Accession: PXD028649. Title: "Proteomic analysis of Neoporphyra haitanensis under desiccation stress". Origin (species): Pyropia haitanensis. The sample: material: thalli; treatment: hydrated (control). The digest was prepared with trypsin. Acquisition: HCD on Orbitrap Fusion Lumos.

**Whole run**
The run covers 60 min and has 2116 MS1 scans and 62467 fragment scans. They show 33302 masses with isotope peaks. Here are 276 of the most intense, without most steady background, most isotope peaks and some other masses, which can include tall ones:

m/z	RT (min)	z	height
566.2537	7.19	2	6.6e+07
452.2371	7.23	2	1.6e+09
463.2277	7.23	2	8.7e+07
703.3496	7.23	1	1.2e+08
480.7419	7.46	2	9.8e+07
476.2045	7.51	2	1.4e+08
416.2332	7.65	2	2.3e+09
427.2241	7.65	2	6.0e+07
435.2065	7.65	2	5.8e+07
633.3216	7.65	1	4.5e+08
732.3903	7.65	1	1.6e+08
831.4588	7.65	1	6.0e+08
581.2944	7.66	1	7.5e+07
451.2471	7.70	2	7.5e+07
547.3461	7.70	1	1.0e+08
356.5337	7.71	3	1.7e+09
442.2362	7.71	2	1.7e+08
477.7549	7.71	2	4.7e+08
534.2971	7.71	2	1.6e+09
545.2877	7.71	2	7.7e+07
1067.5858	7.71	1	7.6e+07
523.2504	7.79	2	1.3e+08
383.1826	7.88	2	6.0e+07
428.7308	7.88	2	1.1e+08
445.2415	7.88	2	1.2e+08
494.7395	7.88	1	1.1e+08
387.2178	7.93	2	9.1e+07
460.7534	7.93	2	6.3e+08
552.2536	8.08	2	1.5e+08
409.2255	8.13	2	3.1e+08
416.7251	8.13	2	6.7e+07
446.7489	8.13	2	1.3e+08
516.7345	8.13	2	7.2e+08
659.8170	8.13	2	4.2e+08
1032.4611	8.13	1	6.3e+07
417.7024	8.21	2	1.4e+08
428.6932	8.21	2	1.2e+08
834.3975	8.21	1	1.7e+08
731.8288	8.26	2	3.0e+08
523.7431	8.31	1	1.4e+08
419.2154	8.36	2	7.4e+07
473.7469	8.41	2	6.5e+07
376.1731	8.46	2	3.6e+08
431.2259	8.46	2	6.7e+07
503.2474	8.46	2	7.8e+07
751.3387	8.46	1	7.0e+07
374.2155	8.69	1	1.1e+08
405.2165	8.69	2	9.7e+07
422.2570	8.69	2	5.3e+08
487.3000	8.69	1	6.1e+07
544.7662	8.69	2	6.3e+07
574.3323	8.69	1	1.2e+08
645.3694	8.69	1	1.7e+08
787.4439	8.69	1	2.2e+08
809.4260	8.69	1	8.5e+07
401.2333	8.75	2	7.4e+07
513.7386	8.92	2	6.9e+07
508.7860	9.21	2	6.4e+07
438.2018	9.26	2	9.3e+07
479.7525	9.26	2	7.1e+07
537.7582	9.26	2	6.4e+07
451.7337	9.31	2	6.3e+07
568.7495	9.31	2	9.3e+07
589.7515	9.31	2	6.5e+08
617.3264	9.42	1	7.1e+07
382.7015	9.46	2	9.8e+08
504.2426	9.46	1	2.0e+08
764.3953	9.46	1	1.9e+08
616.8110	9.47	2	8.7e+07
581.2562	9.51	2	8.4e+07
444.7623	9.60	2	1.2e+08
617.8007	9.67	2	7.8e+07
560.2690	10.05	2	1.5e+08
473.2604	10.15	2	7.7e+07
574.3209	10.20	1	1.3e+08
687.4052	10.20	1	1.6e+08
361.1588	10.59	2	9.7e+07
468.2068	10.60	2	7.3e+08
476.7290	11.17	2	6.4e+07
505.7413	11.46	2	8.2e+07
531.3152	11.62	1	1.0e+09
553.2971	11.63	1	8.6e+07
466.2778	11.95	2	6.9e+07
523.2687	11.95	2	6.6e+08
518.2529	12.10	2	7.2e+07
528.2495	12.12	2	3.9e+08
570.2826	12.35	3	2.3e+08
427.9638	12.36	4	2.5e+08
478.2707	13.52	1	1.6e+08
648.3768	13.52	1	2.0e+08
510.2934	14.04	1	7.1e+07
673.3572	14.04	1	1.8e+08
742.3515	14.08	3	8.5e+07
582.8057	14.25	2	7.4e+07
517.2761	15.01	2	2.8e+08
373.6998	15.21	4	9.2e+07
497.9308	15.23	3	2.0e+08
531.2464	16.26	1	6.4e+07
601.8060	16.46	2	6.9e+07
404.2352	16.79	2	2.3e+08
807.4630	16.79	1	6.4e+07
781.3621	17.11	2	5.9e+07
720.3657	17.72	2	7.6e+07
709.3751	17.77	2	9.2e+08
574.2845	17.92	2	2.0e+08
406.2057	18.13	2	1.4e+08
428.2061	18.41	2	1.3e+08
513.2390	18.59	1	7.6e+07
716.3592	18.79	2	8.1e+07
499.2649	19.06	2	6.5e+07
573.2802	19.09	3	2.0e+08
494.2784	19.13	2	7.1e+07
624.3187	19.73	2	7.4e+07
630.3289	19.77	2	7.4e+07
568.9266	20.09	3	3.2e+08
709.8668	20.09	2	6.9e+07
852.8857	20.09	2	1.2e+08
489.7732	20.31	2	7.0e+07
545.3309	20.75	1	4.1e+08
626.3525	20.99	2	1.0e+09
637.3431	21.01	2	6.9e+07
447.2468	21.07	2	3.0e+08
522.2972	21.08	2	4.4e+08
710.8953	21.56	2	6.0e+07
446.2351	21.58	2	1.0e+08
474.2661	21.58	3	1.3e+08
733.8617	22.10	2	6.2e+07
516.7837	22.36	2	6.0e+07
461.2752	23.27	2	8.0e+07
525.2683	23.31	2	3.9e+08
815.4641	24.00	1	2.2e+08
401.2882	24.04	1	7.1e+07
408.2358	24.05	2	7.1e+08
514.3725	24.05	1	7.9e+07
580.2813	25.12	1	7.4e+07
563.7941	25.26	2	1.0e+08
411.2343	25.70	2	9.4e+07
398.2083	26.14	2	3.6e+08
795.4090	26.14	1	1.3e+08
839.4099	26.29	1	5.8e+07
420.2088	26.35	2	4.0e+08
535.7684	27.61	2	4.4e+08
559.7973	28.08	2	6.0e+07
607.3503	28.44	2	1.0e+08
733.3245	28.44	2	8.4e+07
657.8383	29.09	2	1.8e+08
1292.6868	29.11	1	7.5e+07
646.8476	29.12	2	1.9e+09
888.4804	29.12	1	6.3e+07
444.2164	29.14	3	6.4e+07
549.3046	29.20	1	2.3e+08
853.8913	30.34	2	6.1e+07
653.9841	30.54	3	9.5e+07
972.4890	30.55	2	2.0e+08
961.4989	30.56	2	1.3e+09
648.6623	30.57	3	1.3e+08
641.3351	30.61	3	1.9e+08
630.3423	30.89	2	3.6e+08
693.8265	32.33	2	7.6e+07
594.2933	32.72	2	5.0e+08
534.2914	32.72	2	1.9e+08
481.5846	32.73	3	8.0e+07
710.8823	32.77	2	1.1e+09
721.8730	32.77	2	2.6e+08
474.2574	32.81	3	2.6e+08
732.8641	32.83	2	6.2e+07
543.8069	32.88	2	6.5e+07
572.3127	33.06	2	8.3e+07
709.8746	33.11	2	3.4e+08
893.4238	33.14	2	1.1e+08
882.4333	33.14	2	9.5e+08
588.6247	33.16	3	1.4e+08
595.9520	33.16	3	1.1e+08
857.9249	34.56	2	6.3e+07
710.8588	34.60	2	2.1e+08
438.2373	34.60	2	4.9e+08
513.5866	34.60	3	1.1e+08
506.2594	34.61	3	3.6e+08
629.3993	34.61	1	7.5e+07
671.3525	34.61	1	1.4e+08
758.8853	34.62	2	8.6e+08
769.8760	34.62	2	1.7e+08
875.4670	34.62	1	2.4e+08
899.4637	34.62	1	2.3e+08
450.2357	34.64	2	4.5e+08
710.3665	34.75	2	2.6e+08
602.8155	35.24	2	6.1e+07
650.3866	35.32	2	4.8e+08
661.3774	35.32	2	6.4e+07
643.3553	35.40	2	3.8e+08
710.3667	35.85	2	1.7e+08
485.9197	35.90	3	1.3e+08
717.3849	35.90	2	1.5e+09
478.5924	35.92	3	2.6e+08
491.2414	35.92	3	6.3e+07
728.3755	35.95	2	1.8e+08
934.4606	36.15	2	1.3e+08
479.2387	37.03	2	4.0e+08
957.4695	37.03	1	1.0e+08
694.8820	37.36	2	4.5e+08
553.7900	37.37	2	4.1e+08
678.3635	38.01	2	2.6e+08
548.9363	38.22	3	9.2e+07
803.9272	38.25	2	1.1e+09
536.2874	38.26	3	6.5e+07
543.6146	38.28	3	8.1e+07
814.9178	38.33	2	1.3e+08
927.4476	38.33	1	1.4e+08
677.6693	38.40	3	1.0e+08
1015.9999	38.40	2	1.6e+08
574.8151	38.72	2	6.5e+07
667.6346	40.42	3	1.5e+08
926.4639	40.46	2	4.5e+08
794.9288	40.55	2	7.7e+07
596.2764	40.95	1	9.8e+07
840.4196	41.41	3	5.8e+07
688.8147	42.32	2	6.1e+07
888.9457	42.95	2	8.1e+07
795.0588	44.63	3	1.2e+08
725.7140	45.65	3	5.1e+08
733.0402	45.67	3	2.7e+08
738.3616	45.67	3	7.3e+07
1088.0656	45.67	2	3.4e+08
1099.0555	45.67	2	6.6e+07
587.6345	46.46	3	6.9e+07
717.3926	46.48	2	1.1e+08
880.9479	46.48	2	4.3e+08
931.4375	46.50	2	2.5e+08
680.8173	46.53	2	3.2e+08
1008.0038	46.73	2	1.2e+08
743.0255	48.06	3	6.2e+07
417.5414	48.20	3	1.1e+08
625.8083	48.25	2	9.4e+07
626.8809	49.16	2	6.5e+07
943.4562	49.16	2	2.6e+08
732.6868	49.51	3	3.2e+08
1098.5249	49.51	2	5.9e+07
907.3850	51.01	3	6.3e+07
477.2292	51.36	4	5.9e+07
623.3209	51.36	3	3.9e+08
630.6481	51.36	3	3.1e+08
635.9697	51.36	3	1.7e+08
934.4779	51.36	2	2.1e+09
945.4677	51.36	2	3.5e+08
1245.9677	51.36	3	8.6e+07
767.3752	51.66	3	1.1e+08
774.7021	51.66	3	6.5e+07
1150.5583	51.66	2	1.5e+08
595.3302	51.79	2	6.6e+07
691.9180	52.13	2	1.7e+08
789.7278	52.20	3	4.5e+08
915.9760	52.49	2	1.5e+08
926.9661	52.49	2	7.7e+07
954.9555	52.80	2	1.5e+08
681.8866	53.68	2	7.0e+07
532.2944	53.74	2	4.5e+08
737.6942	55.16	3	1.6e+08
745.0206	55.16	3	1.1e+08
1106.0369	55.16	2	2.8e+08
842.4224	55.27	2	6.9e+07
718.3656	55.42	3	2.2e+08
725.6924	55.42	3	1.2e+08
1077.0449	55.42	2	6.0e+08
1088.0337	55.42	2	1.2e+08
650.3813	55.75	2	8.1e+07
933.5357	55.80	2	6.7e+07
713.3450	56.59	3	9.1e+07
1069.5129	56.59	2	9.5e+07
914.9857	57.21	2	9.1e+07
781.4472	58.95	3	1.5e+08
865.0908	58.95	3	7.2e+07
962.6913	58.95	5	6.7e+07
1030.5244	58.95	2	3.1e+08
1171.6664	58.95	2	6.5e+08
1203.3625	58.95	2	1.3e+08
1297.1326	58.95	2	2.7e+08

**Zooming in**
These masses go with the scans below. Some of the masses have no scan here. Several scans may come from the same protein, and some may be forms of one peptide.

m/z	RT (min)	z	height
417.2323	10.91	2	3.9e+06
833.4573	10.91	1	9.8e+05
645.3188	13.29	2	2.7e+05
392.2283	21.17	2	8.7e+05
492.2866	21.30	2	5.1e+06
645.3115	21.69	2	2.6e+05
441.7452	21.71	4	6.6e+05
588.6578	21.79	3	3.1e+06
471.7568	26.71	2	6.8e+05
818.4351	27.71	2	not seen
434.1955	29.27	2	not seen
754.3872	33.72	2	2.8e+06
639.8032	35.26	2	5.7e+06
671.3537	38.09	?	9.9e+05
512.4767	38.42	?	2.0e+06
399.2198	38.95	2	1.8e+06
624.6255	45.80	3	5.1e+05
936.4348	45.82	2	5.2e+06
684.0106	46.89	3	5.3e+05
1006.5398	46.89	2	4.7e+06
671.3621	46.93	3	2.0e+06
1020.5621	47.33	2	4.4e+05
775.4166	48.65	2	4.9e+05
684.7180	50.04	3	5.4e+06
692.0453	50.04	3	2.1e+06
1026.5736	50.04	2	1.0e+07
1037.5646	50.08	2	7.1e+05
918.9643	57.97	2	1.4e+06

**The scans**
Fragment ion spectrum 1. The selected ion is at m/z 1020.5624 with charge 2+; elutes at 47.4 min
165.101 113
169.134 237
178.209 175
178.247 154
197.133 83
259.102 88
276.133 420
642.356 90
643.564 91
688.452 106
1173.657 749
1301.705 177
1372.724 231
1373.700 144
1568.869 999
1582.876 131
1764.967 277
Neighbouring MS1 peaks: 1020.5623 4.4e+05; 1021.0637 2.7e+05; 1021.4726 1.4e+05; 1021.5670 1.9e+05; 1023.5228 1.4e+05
Rank 1: FQPVPVAQPTATDTVSILR (high, 90%)
Protein: Uncharacterized protein (I4F81_002829, A0ACC3BR67, Pyropia yezoensis)
Ions assigned:
m/z 276.133: b(2)
m/z 642.356: y(12)-H2O++
m/z 1173.657: y(11)
m/z 1301.705: y(12)
m/z 1372.724: y(13)
m/z 1568.869: y(15)
m/z 1764.967: y(17)

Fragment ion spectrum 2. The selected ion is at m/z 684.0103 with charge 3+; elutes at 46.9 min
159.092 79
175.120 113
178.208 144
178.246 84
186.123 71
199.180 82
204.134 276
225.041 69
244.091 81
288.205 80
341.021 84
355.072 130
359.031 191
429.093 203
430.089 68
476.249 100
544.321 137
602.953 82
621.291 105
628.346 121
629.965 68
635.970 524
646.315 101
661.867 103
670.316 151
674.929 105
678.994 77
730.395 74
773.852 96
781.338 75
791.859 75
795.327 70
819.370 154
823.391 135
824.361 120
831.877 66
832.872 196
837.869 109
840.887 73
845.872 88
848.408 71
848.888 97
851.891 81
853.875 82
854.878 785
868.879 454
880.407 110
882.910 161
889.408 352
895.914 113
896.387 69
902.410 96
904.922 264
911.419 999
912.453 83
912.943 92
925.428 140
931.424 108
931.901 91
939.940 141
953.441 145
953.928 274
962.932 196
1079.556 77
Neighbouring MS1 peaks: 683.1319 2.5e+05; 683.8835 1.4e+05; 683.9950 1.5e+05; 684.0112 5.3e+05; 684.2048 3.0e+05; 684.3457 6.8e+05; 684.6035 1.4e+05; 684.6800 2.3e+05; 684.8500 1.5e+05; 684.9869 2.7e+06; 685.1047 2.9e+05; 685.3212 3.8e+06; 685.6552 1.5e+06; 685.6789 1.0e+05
Rank 1: LLQLVVDTSPQGGLDEATR with a calcium ion in place of two protons (+37.947 Da) (unlocalised) (very low, 30%); else GGGRGGPPM(ox)AAAGGAPWPASRR (very low, 15%)
More than one sequence is compatible with the scan.
Protein: Lipoxygenase (lox, J7JU42, Pyropia haitanensis), if the peptide is right
Ions assigned (top candidate):
m/z 175.120: y(1)
m/z 199.180: a(2)
m/z 476.249: y(4)
m/z 646.315: y(18)+++
m/z 791.859: y(15)++
m/z 848.408: y(16)++

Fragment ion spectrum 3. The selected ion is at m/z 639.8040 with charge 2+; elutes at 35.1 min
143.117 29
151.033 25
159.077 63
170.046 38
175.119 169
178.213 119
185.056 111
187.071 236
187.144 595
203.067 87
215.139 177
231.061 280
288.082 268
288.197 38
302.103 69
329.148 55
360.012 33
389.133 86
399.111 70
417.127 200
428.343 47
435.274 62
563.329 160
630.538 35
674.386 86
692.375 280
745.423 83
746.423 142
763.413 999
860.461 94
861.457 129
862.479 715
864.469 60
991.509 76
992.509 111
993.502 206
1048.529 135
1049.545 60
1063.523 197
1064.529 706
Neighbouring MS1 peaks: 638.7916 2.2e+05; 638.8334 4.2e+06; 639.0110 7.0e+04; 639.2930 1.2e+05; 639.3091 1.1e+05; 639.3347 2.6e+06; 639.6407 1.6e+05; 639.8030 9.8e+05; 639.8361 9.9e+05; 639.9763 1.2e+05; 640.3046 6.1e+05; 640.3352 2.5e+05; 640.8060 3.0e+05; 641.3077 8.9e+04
Rank 1: DDGEVAEQFIR (very high, 99%)
Protein: Lipoxygenase (lox, J7JU42, Pyropia haitanensis)
Ions assigned:
m/z 159.077: int GE-CO
m/z 175.119: y(1)
m/z 187.071: int GE
m/z 203.067: a(2)
m/z 231.061: b(2)
m/z 288.082: b(3)
m/z 329.148: int AEQ
m/z 389.133: a(4)
m/z 399.111: b(4)-H2O
m/z 417.127: b(4)
m/z 435.274: y(3)
m/z 563.329: y(4)
m/z 692.375: y(5)
m/z 763.413: y(6)
m/z 862.479: y(7)
m/z 991.509: y(8)
m/z 1048.529: y(9)

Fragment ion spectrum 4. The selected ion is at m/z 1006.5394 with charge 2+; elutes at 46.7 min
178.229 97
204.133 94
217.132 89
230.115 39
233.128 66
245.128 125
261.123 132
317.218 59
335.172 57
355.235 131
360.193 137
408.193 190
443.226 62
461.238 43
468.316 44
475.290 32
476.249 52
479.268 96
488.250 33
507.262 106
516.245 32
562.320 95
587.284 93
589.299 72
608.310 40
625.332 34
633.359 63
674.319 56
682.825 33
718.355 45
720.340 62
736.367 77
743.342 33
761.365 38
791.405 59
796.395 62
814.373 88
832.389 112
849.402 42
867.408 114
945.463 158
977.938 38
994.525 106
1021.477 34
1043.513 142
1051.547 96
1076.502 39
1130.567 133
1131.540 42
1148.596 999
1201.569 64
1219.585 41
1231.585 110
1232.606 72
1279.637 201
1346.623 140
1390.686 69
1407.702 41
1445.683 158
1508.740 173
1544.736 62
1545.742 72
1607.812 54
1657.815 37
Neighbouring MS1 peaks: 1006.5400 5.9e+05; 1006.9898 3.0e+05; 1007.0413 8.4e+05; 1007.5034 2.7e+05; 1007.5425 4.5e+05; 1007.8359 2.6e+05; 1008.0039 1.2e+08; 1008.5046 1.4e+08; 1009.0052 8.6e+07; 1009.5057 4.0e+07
Rank 1: LLQLVVDTSPQGGLDEATR (high, 90%)
Protein: Lipoxygenase (lox, J7JU42, Pyropia haitanensis)
Ions assigned:
m/z 355.235: b(3)
m/z 468.316: b(4)
m/z 476.249: y(4)
m/z 761.365: y(7)
m/z 1043.513: y(10)
m/z 1231.585: y(12)
m/z 1346.623: y(13)
m/z 1445.683: y(14)
m/z 1544.736: y(15)
m/z 1545.742: y(15) 13C
m/z 1657.815: y(16)

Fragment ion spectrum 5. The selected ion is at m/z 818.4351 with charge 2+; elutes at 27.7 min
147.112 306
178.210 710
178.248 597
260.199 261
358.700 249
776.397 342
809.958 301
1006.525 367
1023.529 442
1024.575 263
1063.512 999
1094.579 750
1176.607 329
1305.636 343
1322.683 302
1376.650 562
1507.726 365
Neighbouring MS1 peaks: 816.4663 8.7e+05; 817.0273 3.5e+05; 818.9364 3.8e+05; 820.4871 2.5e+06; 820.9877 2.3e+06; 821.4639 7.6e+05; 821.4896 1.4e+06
Rank 1: KGQEVAYTEGIEAIK (very high, 99%)
Protein: Lipoxygenase (lox, J7JU42, Pyropia haitanensis)
Ions assigned:
m/z 147.112: y(1)
m/z 260.199: y(2)
m/z 776.397: b(7)
m/z 1006.525: y(9)-NH3
m/z 1023.529: y(9)
m/z 1063.512: b(10)
m/z 1094.579: y(10)
m/z 1176.607: b(11)
m/z 1305.636: b(12)
m/z 1322.683: y(12)
m/z 1376.650: b(13)

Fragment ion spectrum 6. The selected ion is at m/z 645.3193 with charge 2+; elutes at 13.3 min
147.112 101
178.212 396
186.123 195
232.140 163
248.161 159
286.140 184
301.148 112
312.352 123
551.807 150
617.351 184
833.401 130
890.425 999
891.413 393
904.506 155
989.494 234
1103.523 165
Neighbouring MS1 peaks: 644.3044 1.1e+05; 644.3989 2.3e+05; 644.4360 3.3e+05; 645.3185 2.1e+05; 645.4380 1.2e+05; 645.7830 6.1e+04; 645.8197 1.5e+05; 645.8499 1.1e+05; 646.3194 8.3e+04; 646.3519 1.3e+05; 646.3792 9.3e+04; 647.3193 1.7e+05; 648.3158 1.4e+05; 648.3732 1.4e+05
Rank 1: VSNVGENQVMGR (high, 90%)
Protein: Uncharacterized protein (I4F81_002829, A0ACC3BR67, Pyropia yezoensis)
Ions assigned:
m/z 232.140: y(2)
m/z 286.140: int VGE
m/z 301.148: b(3)
m/z 833.401: y(7)
m/z 890.425: y(8)
m/z 989.494: y(9)
m/z 1103.523: y(10)

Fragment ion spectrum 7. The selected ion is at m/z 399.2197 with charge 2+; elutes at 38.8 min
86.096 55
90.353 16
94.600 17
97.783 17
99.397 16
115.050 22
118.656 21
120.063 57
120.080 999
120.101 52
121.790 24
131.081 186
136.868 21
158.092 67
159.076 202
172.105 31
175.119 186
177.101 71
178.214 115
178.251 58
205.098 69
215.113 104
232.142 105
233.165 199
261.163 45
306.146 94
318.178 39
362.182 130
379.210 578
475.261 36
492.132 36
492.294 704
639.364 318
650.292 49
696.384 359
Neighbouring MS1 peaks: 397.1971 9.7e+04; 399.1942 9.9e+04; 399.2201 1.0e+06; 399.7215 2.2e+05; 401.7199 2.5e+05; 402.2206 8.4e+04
Rank 1: TGFLFGR (very high, 99%)
Protein: Lipoxygenase (lox, J7JU42, Pyropia haitanensis)
Ions assigned:
m/z 86.096: imm. L/I
m/z 120.080: imm. F
m/z 131.081: a(2)
m/z 158.092: y(1)-NH3
m/z 159.076: b(2)
m/z 175.119: y(1)
m/z 177.101: int GF-CO
m/z 205.098: int GF
m/z 215.113: y(2)-NH3
m/z 232.142: y(2)
m/z 233.165: int FL-CO
m/z 261.163: int FL
m/z 306.146: b(3)
m/z 362.182: y(3)-NH3
m/z 379.210: y(3)
m/z 492.294: y(4)
m/z 639.364: y(5)
m/z 696.384: y(6)

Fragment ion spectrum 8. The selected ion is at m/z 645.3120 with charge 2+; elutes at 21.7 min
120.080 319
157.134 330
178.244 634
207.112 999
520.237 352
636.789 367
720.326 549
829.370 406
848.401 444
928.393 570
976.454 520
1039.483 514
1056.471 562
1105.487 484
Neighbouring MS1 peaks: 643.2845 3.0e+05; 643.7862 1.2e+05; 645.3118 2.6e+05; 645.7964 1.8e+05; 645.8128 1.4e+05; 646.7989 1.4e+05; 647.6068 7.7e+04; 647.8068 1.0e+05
Rank 1: ALEQQWETER (high, 90%)
Protein: Uncharacterized protein (I4F81_002829, A0ACC3BR67, Pyropia yezoensis)
Ions assigned:
m/z 157.134: a(2)
m/z 636.789: prec-NH3++
m/z 720.326: y(5)
m/z 848.401: y(6)
m/z 976.454: y(7)
m/z 1105.487: y(8)

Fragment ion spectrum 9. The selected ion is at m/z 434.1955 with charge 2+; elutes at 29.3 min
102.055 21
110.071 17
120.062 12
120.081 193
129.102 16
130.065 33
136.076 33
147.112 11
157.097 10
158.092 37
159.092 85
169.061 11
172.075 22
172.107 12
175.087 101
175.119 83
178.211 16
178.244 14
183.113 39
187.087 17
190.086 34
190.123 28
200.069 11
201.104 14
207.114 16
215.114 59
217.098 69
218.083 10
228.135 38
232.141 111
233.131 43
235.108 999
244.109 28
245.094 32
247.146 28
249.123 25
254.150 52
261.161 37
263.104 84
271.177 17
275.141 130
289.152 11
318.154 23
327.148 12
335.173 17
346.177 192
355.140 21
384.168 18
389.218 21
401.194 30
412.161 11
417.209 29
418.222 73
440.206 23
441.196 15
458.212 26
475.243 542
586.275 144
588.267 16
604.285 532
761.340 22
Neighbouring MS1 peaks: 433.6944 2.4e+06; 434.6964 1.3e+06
Rank 1: DFEGWGR at M+1 (very high, 99%)
Protein: Lipoxygenase (lox, J7JU42, Pyropia haitanensis)
Ions assigned:
m/z 102.055: imm. E
m/z 120.081: imm. F
m/z 158.092: y(1)-NH3
m/z 159.092: imm. W
m/z 175.119: y(1)
m/z 215.114: y(2)-NH3
m/z 232.141: y(2)
m/z 235.108: a(2)
m/z 244.109: int GW
m/z 245.094: b(2)-H2O
m/z 263.104: b(2)
m/z 401.194: y(3)-NH3
m/z 418.222: y(3)
m/z 458.212: y(4)-NH3
m/z 475.243: y(4)
m/z 586.275: y(5)-H2O
m/z 604.285: y(5)

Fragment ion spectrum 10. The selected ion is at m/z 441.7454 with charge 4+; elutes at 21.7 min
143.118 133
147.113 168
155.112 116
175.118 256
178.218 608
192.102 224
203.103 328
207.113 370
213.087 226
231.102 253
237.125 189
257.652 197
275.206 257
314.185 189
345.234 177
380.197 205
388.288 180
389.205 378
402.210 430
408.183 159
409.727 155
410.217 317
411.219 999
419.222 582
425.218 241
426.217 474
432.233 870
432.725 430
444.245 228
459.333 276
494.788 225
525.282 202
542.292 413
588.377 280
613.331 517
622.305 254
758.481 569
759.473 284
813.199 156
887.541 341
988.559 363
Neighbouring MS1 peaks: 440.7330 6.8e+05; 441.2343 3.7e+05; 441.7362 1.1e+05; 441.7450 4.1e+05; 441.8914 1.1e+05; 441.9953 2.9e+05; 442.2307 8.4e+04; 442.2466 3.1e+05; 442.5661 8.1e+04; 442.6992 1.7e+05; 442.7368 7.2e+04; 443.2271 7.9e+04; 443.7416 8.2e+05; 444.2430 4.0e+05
Rank 1: KGQEVAYTEGIEAIKK (very high, 99%)
Protein: Lipoxygenase (lox, J7JU42, Pyropia haitanensis)
Ions assigned:
m/z 147.113: y(1)
m/z 275.206: y(2)
m/z 314.185: b(3)
m/z 388.288: y(3)
m/z 425.218: b(4)-H2O
m/z 459.333: y(4)
m/z 494.788: y(9)++
m/z 542.292: b(5)
m/z 588.377: y(5)
m/z 613.331: b(6)
m/z 758.481: y(7)
m/z 988.559: y(9)

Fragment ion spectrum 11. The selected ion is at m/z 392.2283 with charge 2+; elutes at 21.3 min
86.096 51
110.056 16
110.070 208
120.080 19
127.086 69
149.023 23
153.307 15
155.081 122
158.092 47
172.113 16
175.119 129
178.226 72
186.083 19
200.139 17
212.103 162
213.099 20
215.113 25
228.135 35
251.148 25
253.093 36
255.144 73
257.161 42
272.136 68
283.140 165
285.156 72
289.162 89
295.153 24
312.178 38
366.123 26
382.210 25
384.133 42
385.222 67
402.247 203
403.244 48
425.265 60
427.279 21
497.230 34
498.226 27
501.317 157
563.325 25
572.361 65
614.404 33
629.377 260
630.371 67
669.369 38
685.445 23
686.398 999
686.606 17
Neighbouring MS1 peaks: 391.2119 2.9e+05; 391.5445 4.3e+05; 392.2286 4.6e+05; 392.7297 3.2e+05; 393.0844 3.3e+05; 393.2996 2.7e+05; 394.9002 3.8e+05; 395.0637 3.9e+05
Rank 1: PGGAVLGGR (very high, 99%)
Protein: Lipoxygenase (lox, J7JU42, Pyropia haitanensis)
Ions assigned:
m/z 86.096: imm. L/I
m/z 127.086: a(2)
m/z 155.081: b(2)
m/z 158.092: y(1)-NH3
m/z 175.119: y(1)
m/z 212.103: b(3)
m/z 215.113: y(2)-NH3
m/z 228.135: int GAV
m/z 255.144: a(4)
m/z 272.136: y(3)-NH3
m/z 283.140: b(4)
m/z 285.156: int GGAV
m/z 289.162: y(3)
m/z 382.210: b(5)
m/z 385.222: y(4)-NH3
m/z 402.247: y(4)
m/z 501.317: y(5)
m/z 572.361: y(6)
m/z 629.377: y(7)
m/z 669.369: y(8)-NH3
m/z 686.398: y(8)

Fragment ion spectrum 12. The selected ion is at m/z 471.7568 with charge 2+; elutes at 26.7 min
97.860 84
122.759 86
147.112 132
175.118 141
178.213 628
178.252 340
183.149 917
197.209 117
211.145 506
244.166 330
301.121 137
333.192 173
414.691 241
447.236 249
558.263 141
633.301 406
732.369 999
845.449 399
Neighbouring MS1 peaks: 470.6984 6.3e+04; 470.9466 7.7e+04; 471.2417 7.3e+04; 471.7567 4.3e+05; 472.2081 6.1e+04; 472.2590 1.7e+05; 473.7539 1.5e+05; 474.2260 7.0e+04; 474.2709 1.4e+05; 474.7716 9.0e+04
Rank 1: PLVADNWK (very high, 99%)
Protein: Lipoxygenase (lox, J7JU42, Pyropia haitanensis)
Ions assigned:
m/z 147.112: y(1)
m/z 183.149: a(2)
m/z 211.145: b(2)
m/z 333.192: y(2)
m/z 447.236: y(3)
m/z 633.301: y(5)
m/z 732.369: y(6)
m/z 845.449: y(7)

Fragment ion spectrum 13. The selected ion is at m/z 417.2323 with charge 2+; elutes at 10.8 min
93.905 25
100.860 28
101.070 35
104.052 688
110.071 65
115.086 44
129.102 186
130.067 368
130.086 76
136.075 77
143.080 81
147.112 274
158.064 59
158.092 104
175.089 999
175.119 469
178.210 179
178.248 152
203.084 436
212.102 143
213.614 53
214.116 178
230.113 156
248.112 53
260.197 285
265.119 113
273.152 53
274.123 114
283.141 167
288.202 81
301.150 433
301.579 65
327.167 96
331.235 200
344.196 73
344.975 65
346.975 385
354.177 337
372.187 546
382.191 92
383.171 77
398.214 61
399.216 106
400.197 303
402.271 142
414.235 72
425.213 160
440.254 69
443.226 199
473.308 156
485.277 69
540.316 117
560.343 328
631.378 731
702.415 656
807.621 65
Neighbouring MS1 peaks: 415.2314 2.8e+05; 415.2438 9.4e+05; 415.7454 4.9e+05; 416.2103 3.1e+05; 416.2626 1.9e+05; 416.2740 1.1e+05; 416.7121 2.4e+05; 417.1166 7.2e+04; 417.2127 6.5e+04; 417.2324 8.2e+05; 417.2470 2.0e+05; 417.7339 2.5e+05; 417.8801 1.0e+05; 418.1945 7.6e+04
Rank 1: MAASAAAIK (very high, 99%)
Protein: Lipoxygenase (lox, J7JU42, Pyropia haitanensis)
Ions assigned:
m/z 104.052: imm. M
m/z 115.086: int AA-CO
m/z 129.102: y(1)-H2O
m/z 130.086: y(1)-NH3
m/z 143.080: int AA
m/z 147.112: y(1)
m/z 175.089: a(2)
m/z 203.084: b(2)
m/z 212.102: int AAS-H2O
m/z 230.113: int AAS
m/z 260.197: y(2)
m/z 274.123: b(3)
m/z 301.150: int AASA
m/z 331.235: y(3)
m/z 402.271: y(4)
m/z 473.308: y(5)
m/z 560.343: y(6)
m/z 631.378: y(7)
m/z 702.415: y(8)

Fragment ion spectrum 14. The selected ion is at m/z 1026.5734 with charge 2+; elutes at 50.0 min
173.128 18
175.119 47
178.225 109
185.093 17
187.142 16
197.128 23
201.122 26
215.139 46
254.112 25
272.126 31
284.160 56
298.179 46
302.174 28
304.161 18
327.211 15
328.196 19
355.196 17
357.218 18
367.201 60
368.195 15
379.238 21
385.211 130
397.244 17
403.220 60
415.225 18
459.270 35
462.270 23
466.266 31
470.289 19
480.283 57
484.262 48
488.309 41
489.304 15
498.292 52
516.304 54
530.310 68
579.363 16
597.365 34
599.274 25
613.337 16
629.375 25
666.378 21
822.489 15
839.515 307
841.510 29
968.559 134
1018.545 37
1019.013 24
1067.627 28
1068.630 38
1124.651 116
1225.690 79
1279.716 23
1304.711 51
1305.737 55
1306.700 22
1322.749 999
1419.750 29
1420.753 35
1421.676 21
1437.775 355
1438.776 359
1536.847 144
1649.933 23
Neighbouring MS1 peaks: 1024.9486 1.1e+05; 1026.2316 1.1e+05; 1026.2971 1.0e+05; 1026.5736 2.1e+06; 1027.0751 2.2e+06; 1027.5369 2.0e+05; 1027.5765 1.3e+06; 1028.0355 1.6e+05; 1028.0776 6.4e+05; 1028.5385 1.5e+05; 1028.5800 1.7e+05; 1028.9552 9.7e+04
Rank 1: LTTSLVDPTGVEPLVAGQVR (very high, 99%)
Protein: Lipoxygenase (lox, J7JU42, Pyropia haitanensis)
Ions assigned:
m/z 173.128: int SL-CO
m/z 175.119: y(1)
m/z 187.142: a(2)
m/z 197.128: b(2)-H2O
m/z 201.122: int SL
m/z 215.139: b(2)
m/z 284.160: int TSL-H2O
m/z 298.179: b(3)-H2O
m/z 302.174: int TSL
m/z 385.211: b(4)-H2O
m/z 403.220: b(4)
m/z 459.270: y(4)
m/z 488.309: a(5)
m/z 498.292: b(5)-H2O
m/z 516.304: b(5)
m/z 530.310: y(5)
m/z 597.365: b(6)-H2O
m/z 629.375: y(6)
m/z 822.489: y(8)-NH3
m/z 839.515: y(8)
m/z 968.559: y(9)
m/z 1067.627: y(10)
m/z 1124.651: y(11)
m/z 1225.690: y(12)
m/z 1322.749: y(13)
m/z 1420.753: y(14)-NH3
m/z 1437.775: y(14)
m/z 1438.776: y(14) 13C
m/z 1536.847: y(15)
m/z 1649.933: y(16)

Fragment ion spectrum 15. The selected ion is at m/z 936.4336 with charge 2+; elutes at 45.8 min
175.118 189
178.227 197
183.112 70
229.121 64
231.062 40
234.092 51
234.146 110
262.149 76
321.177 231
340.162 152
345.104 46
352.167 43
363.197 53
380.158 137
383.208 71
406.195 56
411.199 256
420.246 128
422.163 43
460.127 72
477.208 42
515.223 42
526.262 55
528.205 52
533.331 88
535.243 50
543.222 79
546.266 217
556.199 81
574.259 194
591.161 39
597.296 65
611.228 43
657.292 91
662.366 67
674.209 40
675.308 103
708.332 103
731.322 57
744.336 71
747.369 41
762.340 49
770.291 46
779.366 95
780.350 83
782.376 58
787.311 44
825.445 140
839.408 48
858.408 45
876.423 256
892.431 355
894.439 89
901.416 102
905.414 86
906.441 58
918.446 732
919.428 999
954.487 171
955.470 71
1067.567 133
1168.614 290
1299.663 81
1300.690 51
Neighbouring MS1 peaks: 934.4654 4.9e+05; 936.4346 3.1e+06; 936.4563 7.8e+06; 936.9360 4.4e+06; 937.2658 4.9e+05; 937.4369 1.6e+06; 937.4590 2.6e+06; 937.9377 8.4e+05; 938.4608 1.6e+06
Rank 1: IDDDNMTLEYELVSSK (very high, 99%)
Protein: Lipoxygenase (lox, J7JU42, Pyropia haitanensis)
Ions assigned:
m/z 229.121: b(2)
m/z 234.146: y(2)
m/z 321.177: y(3)
m/z 345.104: int DDN
m/z 420.246: y(4)
m/z 533.331: y(5)
m/z 535.243: int LEYE
m/z 556.199: b(5)-NH3
m/z 662.366: y(6)
m/z 825.445: y(7)
m/z 954.487: y(8)
m/z 1067.567: y(9)
m/z 1168.614: y(10)
m/z 1299.663: y(11)

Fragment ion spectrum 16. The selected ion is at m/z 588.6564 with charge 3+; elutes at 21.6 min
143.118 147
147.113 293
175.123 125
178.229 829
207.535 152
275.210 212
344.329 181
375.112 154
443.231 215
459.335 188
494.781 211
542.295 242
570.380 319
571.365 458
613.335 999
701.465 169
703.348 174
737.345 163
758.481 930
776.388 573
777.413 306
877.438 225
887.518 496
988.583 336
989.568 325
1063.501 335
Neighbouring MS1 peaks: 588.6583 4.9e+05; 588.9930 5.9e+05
The same neutral mass as scan 10, at another charge and at about the same time. The peaks in common include scan 10's b(5), b(6), y(1), y(2), y(4), y(7) and y(9)++.
Rank 1: KGQEVAYTEGIEAIKK (very high, 99%)
Protein: Lipoxygenase (lox, J7JU42, Pyropia haitanensis)
Ions assigned:
m/z 147.113: y(1)
m/z 275.210: y(2)
m/z 443.231: b(4)
m/z 459.335: y(4)
m/z 494.781: y(9)++
m/z 542.295: b(5)
m/z 613.335: b(6)
m/z 701.465: y(6)
m/z 758.481: y(7)
m/z 776.388: b(7)
m/z 877.438: b(8)
m/z 887.518: y(8)
m/z 988.583: y(9)
m/z 1063.501: b(10)

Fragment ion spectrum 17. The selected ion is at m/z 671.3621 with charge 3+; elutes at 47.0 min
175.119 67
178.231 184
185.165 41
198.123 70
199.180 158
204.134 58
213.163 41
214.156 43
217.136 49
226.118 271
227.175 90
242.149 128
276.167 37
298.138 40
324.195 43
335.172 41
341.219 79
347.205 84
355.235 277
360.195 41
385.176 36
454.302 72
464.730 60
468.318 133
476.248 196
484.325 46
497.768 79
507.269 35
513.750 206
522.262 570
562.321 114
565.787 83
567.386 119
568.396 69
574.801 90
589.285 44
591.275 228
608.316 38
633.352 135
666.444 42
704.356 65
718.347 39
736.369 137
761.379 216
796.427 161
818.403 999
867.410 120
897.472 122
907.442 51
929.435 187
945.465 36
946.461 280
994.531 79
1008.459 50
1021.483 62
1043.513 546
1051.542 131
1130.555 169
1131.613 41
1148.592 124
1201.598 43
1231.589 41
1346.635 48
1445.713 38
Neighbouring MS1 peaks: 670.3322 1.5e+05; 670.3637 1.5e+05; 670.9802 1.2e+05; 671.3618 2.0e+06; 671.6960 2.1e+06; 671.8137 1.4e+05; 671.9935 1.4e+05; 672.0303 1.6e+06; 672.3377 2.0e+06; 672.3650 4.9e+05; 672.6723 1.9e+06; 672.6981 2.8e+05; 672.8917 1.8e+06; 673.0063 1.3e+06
The same neutral mass as scan 4, at another charge and at about the same time. The peaks in common include scan 4's b(3), b(4), y(4), y(7), y(10), y(12), y(13) and y(14).
Rank 1: LLQLVVDTSPQGGLDEATR (very high, 99%)
Protein: Lipoxygenase (lox, J7JU42, Pyropia haitanensis)
Ions assigned:
m/z 175.119: y(1)
m/z 198.123: int PQ-CO
m/z 199.180: a(2)
m/z 214.156: int LQ-CO
m/z 226.118: int PQ
m/z 227.175: b(2)
m/z 242.149: int LQ
m/z 276.167: y(2)
m/z 341.219: int QLV
m/z 347.205: y(3)
m/z 355.235: b(3)
m/z 454.302: int LQLV
m/z 464.730: y(9)-H2O++
m/z 468.318: b(4)
m/z 476.248: y(4)
m/z 513.750: y(10)-NH3++
m/z 522.262: y(10)++
m/z 565.787: y(11)++
m/z 567.386: b(5)
m/z 591.275: y(5)
m/z 666.444: b(6)
m/z 704.356: y(6)
m/z 761.379: y(7)
m/z 818.403: y(8)
m/z 929.435: y(9)-NH3
m/z 946.461: y(9)
m/z 1043.513: y(10)
m/z 1130.555: y(11)
m/z 1231.589: y(12)
m/z 1346.635: y(13)
m/z 1445.713: y(14)

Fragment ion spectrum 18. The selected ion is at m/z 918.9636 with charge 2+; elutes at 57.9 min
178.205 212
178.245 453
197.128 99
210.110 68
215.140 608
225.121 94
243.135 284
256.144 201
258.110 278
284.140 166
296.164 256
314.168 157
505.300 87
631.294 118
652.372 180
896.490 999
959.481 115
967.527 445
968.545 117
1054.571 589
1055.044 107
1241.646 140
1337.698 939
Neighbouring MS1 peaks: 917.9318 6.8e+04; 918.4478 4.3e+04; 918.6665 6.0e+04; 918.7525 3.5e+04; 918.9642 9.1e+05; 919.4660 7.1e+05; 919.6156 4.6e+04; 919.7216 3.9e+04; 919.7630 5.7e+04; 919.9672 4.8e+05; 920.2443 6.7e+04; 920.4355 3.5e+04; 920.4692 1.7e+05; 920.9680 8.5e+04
Rank 1: EIAADPWSAPFFGSITK (very high, 99%)
Protein: Lipoxygenase (lox, J7JU42, Pyropia haitanensis)
Ions assigned:
m/z 215.140: a(2)
m/z 225.121: b(2)-H2O
m/z 243.135: b(2)
m/z 256.144: int PW-CO
m/z 258.110: int AAD
m/z 284.140: int PW
m/z 296.164: b(3)-H2O
m/z 314.168: b(3)
m/z 505.300: y(5)
m/z 652.372: y(6)
m/z 896.490: y(8)
m/z 967.527: y(9)
m/z 1054.571: y(10)
m/z 1337.698: y(12)

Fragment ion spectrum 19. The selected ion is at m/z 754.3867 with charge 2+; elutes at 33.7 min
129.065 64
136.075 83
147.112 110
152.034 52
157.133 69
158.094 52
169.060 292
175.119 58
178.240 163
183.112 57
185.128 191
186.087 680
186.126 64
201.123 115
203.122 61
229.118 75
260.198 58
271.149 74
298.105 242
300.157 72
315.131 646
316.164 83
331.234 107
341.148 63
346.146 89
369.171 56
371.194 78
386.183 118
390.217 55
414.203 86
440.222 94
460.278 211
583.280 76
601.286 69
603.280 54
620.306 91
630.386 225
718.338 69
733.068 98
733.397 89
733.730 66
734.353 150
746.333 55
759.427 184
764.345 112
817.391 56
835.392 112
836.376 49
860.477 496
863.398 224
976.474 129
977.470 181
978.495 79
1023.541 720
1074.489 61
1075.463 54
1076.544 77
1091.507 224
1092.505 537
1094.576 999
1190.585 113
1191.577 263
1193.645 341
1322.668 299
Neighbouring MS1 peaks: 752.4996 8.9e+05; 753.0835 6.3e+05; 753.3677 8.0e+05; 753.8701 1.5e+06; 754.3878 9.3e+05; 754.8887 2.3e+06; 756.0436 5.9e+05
Compared with scan 5, this peptide measures about 128.10 Da lighter. The peaks in common include that scan's y(1), y(2), y(9) and y(10).
Rank 1: GQEVAYTEGIEAIK (very high, 99%)
Protein: Lipoxygenase (lox, J7JU42, Pyropia haitanensis)
Ions assigned:
m/z 136.075: imm. Y
m/z 147.112: y(1)
m/z 157.133: int AI-CO
m/z 158.094: a(2)
m/z 169.060: b(2)-NH3
m/z 185.128: int AI
m/z 186.087: b(2)
m/z 201.123: int EV-CO
m/z 229.118: int EV
m/z 260.198: y(2)
m/z 298.105: b(3)-NH3
m/z 300.157: int EVA
m/z 315.131: b(3)
m/z 331.234: y(3)
m/z 371.194: int GIEA
m/z 414.203: b(4)
m/z 460.278: y(4)
m/z 630.386: y(6)
m/z 759.427: y(7)
m/z 860.477: y(8)
m/z 1023.541: y(9)
m/z 1094.576: y(10)
m/z 1193.645: y(11)

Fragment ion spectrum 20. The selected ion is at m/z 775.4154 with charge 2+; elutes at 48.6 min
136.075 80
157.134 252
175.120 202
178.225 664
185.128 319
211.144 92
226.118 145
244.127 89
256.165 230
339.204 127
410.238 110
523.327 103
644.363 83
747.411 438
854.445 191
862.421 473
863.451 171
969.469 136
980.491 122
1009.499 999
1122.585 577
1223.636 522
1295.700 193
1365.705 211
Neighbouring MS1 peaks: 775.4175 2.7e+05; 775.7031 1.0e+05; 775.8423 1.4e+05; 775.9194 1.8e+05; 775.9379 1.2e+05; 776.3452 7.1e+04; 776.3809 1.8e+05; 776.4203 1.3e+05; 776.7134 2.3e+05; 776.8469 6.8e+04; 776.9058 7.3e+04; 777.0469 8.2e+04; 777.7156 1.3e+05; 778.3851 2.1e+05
Rank 1: ALAATLFDSEASVVR (very high, 99%)
Protein: Uncharacterized protein (I4F81_002829, A0ACC3BR67, Pyropia yezoensis)
Ions assigned:
m/z 157.134: a(2)
m/z 175.120: y(1)
m/z 185.128: b(2)
m/z 256.165: b(3)
m/z 410.238: b(5)-H2O
m/z 523.327: b(6)-H2O
m/z 747.411: y(7)
m/z 862.421: y(8)
m/z 1009.499: y(9)
m/z 1122.585: y(10)
m/z 1223.636: y(11)
m/z 1365.705: y(13)

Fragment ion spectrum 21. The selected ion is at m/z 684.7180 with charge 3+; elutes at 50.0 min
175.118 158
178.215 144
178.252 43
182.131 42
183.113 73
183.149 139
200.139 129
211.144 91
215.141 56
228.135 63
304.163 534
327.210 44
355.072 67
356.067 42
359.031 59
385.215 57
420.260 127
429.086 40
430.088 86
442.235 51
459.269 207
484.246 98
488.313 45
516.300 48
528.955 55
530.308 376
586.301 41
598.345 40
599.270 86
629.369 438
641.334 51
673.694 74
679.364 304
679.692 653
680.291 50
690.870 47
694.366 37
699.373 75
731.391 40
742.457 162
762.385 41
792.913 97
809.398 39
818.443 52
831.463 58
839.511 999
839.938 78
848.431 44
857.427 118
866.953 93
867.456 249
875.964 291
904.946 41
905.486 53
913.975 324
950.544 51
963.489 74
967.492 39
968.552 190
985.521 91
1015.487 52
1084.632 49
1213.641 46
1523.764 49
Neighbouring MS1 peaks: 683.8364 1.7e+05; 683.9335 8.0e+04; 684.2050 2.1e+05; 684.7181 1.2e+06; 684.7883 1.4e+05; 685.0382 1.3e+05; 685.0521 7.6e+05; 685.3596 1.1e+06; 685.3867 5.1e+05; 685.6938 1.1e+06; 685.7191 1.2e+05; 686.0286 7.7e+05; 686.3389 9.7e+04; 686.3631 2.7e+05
Same neutral mass as scan 14, in a different charge state and at about the same time. Shared peaks include that scan's b(2), b(5), y(1), y(4), y(5), y(6), y(8) and y(9).
Rank 1: LTTSLVDPTGVEPLVAGQVR (very high, 99%)
Protein: Lipoxygenase (lox, J7JU42, Pyropia haitanensis)
Ions assigned:
m/z 175.118: y(1)
m/z 215.141: b(2)
m/z 228.135: int VAG
m/z 385.215: b(4)-H2O
m/z 420.260: y(8)++
m/z 442.235: y(4)-NH3
m/z 459.269: y(4)
m/z 516.300: b(5)
m/z 530.308: y(5)
m/z 629.369: y(6)
m/z 742.457: y(7)
m/z 839.511: y(8)
m/z 950.544: y(9)-H2O
m/z 967.492: b(10)-H2O
m/z 968.552: y(9)
m/z 985.521: b(10)
m/z 1213.641: b(12)

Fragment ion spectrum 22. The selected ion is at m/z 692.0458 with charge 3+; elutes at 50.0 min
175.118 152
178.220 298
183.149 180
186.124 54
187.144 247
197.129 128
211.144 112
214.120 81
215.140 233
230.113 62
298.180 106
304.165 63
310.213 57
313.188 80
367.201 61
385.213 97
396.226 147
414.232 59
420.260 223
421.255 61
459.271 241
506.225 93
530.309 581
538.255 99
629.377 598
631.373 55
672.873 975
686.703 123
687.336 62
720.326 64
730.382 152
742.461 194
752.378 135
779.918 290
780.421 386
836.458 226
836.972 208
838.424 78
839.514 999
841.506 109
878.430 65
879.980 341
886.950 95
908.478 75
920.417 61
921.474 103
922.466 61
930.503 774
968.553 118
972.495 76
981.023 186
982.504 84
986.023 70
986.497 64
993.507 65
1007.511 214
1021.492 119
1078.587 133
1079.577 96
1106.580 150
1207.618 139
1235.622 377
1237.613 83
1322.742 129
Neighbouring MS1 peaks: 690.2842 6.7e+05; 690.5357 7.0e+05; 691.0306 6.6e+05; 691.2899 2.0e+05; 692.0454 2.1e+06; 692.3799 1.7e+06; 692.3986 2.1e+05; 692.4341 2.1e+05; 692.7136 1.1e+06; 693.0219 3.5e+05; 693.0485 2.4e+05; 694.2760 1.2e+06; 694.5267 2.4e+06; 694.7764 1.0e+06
Compared with scan 14, this peptide measures about 21.98 Da heavier. Shared peaks include that scan's b(2), y(1), y(4), y(5), y(6), y(8), y(9) and y(13).
Rank 1: LTTSLVDPTGVEPLVAGQVR with a sodium ion in place of a proton (+21.982 Da); the site is not settled (high, 90%)
Protein: Lipoxygenase (lox, J7JU42, Pyropia haitanensis)
Ions assigned:
m/z 175.118: y(1)
m/z 183.149: int PL-CO
m/z 187.144: a(2)
m/z 197.129: b(2)-H2O
m/z 211.144: int PL
m/z 215.140: b(2)
m/z 298.180: b(3)-H2O
m/z 310.213: int PLV
m/z 385.213: b(4)-H2O
m/z 420.260: y(8)++
m/z 459.271: y(4)
m/z 530.309: y(5)
m/z 629.377: y(6)
m/z 730.382: y(14)++
m/z 742.461: y(7)
m/z 752.378: b(7)
m/z 779.918: y(15)++
m/z 780.421: y(15)++ 13C
m/z 836.458: y(16)++
m/z 839.514: y(8)
m/z 879.980: y(17)++
m/z 930.503: y(18)++
m/z 968.553: y(9)
m/z 981.023: y(19)++
m/z 1007.511: b(10)
m/z 1078.587: a(11)
m/z 1106.580: b(11)
m/z 1207.618: a(12)
m/z 1235.622: b(12)
m/z 1322.742: y(13)

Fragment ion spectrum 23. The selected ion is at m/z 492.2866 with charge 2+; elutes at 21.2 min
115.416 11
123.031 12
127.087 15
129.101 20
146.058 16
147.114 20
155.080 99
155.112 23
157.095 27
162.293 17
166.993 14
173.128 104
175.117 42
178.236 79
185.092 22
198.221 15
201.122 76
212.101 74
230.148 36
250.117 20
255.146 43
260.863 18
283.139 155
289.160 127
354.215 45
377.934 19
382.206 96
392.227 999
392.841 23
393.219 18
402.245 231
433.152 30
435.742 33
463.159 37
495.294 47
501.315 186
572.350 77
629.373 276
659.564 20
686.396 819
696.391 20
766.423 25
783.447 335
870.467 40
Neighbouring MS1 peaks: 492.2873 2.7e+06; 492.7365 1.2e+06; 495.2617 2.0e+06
Against scan 11, this peptide measures about 200.12 Da heavier. Recurring here: that scan's y(1), y(3), y(4), y(5), y(6), y(7) and y(8).
Rank 1: LSPGGAVLGGR (very high, 99%)
Protein: Lipoxygenase (lox, J7JU42, Pyropia haitanensis)
Ions assigned:
m/z 127.087: int PG-CO
m/z 155.080: int PG
m/z 173.128: a(2)
m/z 175.117: y(1)
m/z 185.092: int SP
m/z 201.122: b(2)
m/z 212.101: int PGG
m/z 283.139: int PGGA
m/z 289.160: y(3)
m/z 382.206: int PGGAV
m/z 392.227: y(9)++
m/z 402.245: y(4)
m/z 435.742: y(10)++
m/z 495.294: int PGGAVL
m/z 501.315: y(5)
m/z 572.350: y(6)
m/z 629.373: y(7)
m/z 686.396: y(8)
m/z 766.423: y(9)-NH3
m/z 783.447: y(9)
m/z 870.467: y(10)

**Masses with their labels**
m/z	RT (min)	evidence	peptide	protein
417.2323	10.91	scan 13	MAASAAAIK	lox
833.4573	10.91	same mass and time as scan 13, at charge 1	MAASAAAIK	lox
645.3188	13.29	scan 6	VSNVGENQVMGR	Uncharacterized protein (A0ACC3BR67)
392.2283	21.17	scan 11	PGGAVLGGR	lox
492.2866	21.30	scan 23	LSPGGAVLGGR	lox
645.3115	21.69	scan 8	ALEQQWETER	Uncharacterized protein (A0ACC3BR67)
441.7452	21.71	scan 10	KGQEVAYTEGIEAIKK	lox
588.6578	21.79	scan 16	KGQEVAYTEGIEAIKK	lox
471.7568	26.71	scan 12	PLVADNWK	lox
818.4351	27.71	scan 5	KGQEVAYTEGIEAIK	lox
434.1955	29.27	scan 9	DFEGWGR at M+1	lox
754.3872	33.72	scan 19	GQEVAYTEGIEAIK	lox
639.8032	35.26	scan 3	DDGEVAEQFIR	lox
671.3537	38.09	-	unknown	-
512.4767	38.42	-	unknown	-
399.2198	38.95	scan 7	TGFLFGR	lox
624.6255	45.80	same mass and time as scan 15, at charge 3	IDDDNMTLEYELVSSK	lox
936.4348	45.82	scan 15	IDDDNMTLEYELVSSK	lox
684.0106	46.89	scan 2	LLQLVVDTSPQGGLDEATR + a calcium ion in place of two protons (+37.947 Da) (site open) (only a guess)	lox, if the peptide is right
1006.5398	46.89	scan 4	LLQLVVDTSPQGGLDEATR	lox
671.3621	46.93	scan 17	LLQLVVDTSPQGGLDEATR	lox
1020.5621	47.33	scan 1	FQPVPVAQPTATDTVSILR	Uncharacterized protein (A0ACC3BR67)
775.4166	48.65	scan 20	ALAATLFDSEASVVR	Uncharacterized protein (A0ACC3BR67)
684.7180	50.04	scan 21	LTTSLVDPTGVEPLVAGQVR	lox
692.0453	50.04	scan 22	LTTSLVDPTGVEPLVAGQVR and a sodium ion in place of a proton (+21.982 Da), position not fixed by the fragments	lox
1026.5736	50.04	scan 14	LTTSLVDPTGVEPLVAGQVR	lox
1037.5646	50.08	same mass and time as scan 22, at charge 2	LTTSLVDPTGVEPLVAGQVR + a sodium ion in place of a proton (+21.982 Da) (site open)	lox
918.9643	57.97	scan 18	EIAADPWSAPFFGSITK	lox

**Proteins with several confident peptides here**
- Scans 1, 6, 8 and 20: 4 peptides of Uncharacterized protein (I4F81_002829, A0ACC3BR67, Pyropia yezoensis). These scans cover residues 286-297, 545-563, 669-678 and 834-848 of its 1099 residues.
- Scans 3, 4, 5, 7, 9, 10, 11, 12, 13, 14, 15, 16, 17, 18, 19, 21, 22 and 23: 14 peptides of Lipoxygenase (lox, J7JU42, Pyropia haitanensis). These scans cover residues 32-38, 43-62, 78-93, 140-155, 201-211, 355-361, 372-390, 393-401 and 403-438 of its 898 residues. Scan 2 may belong here too.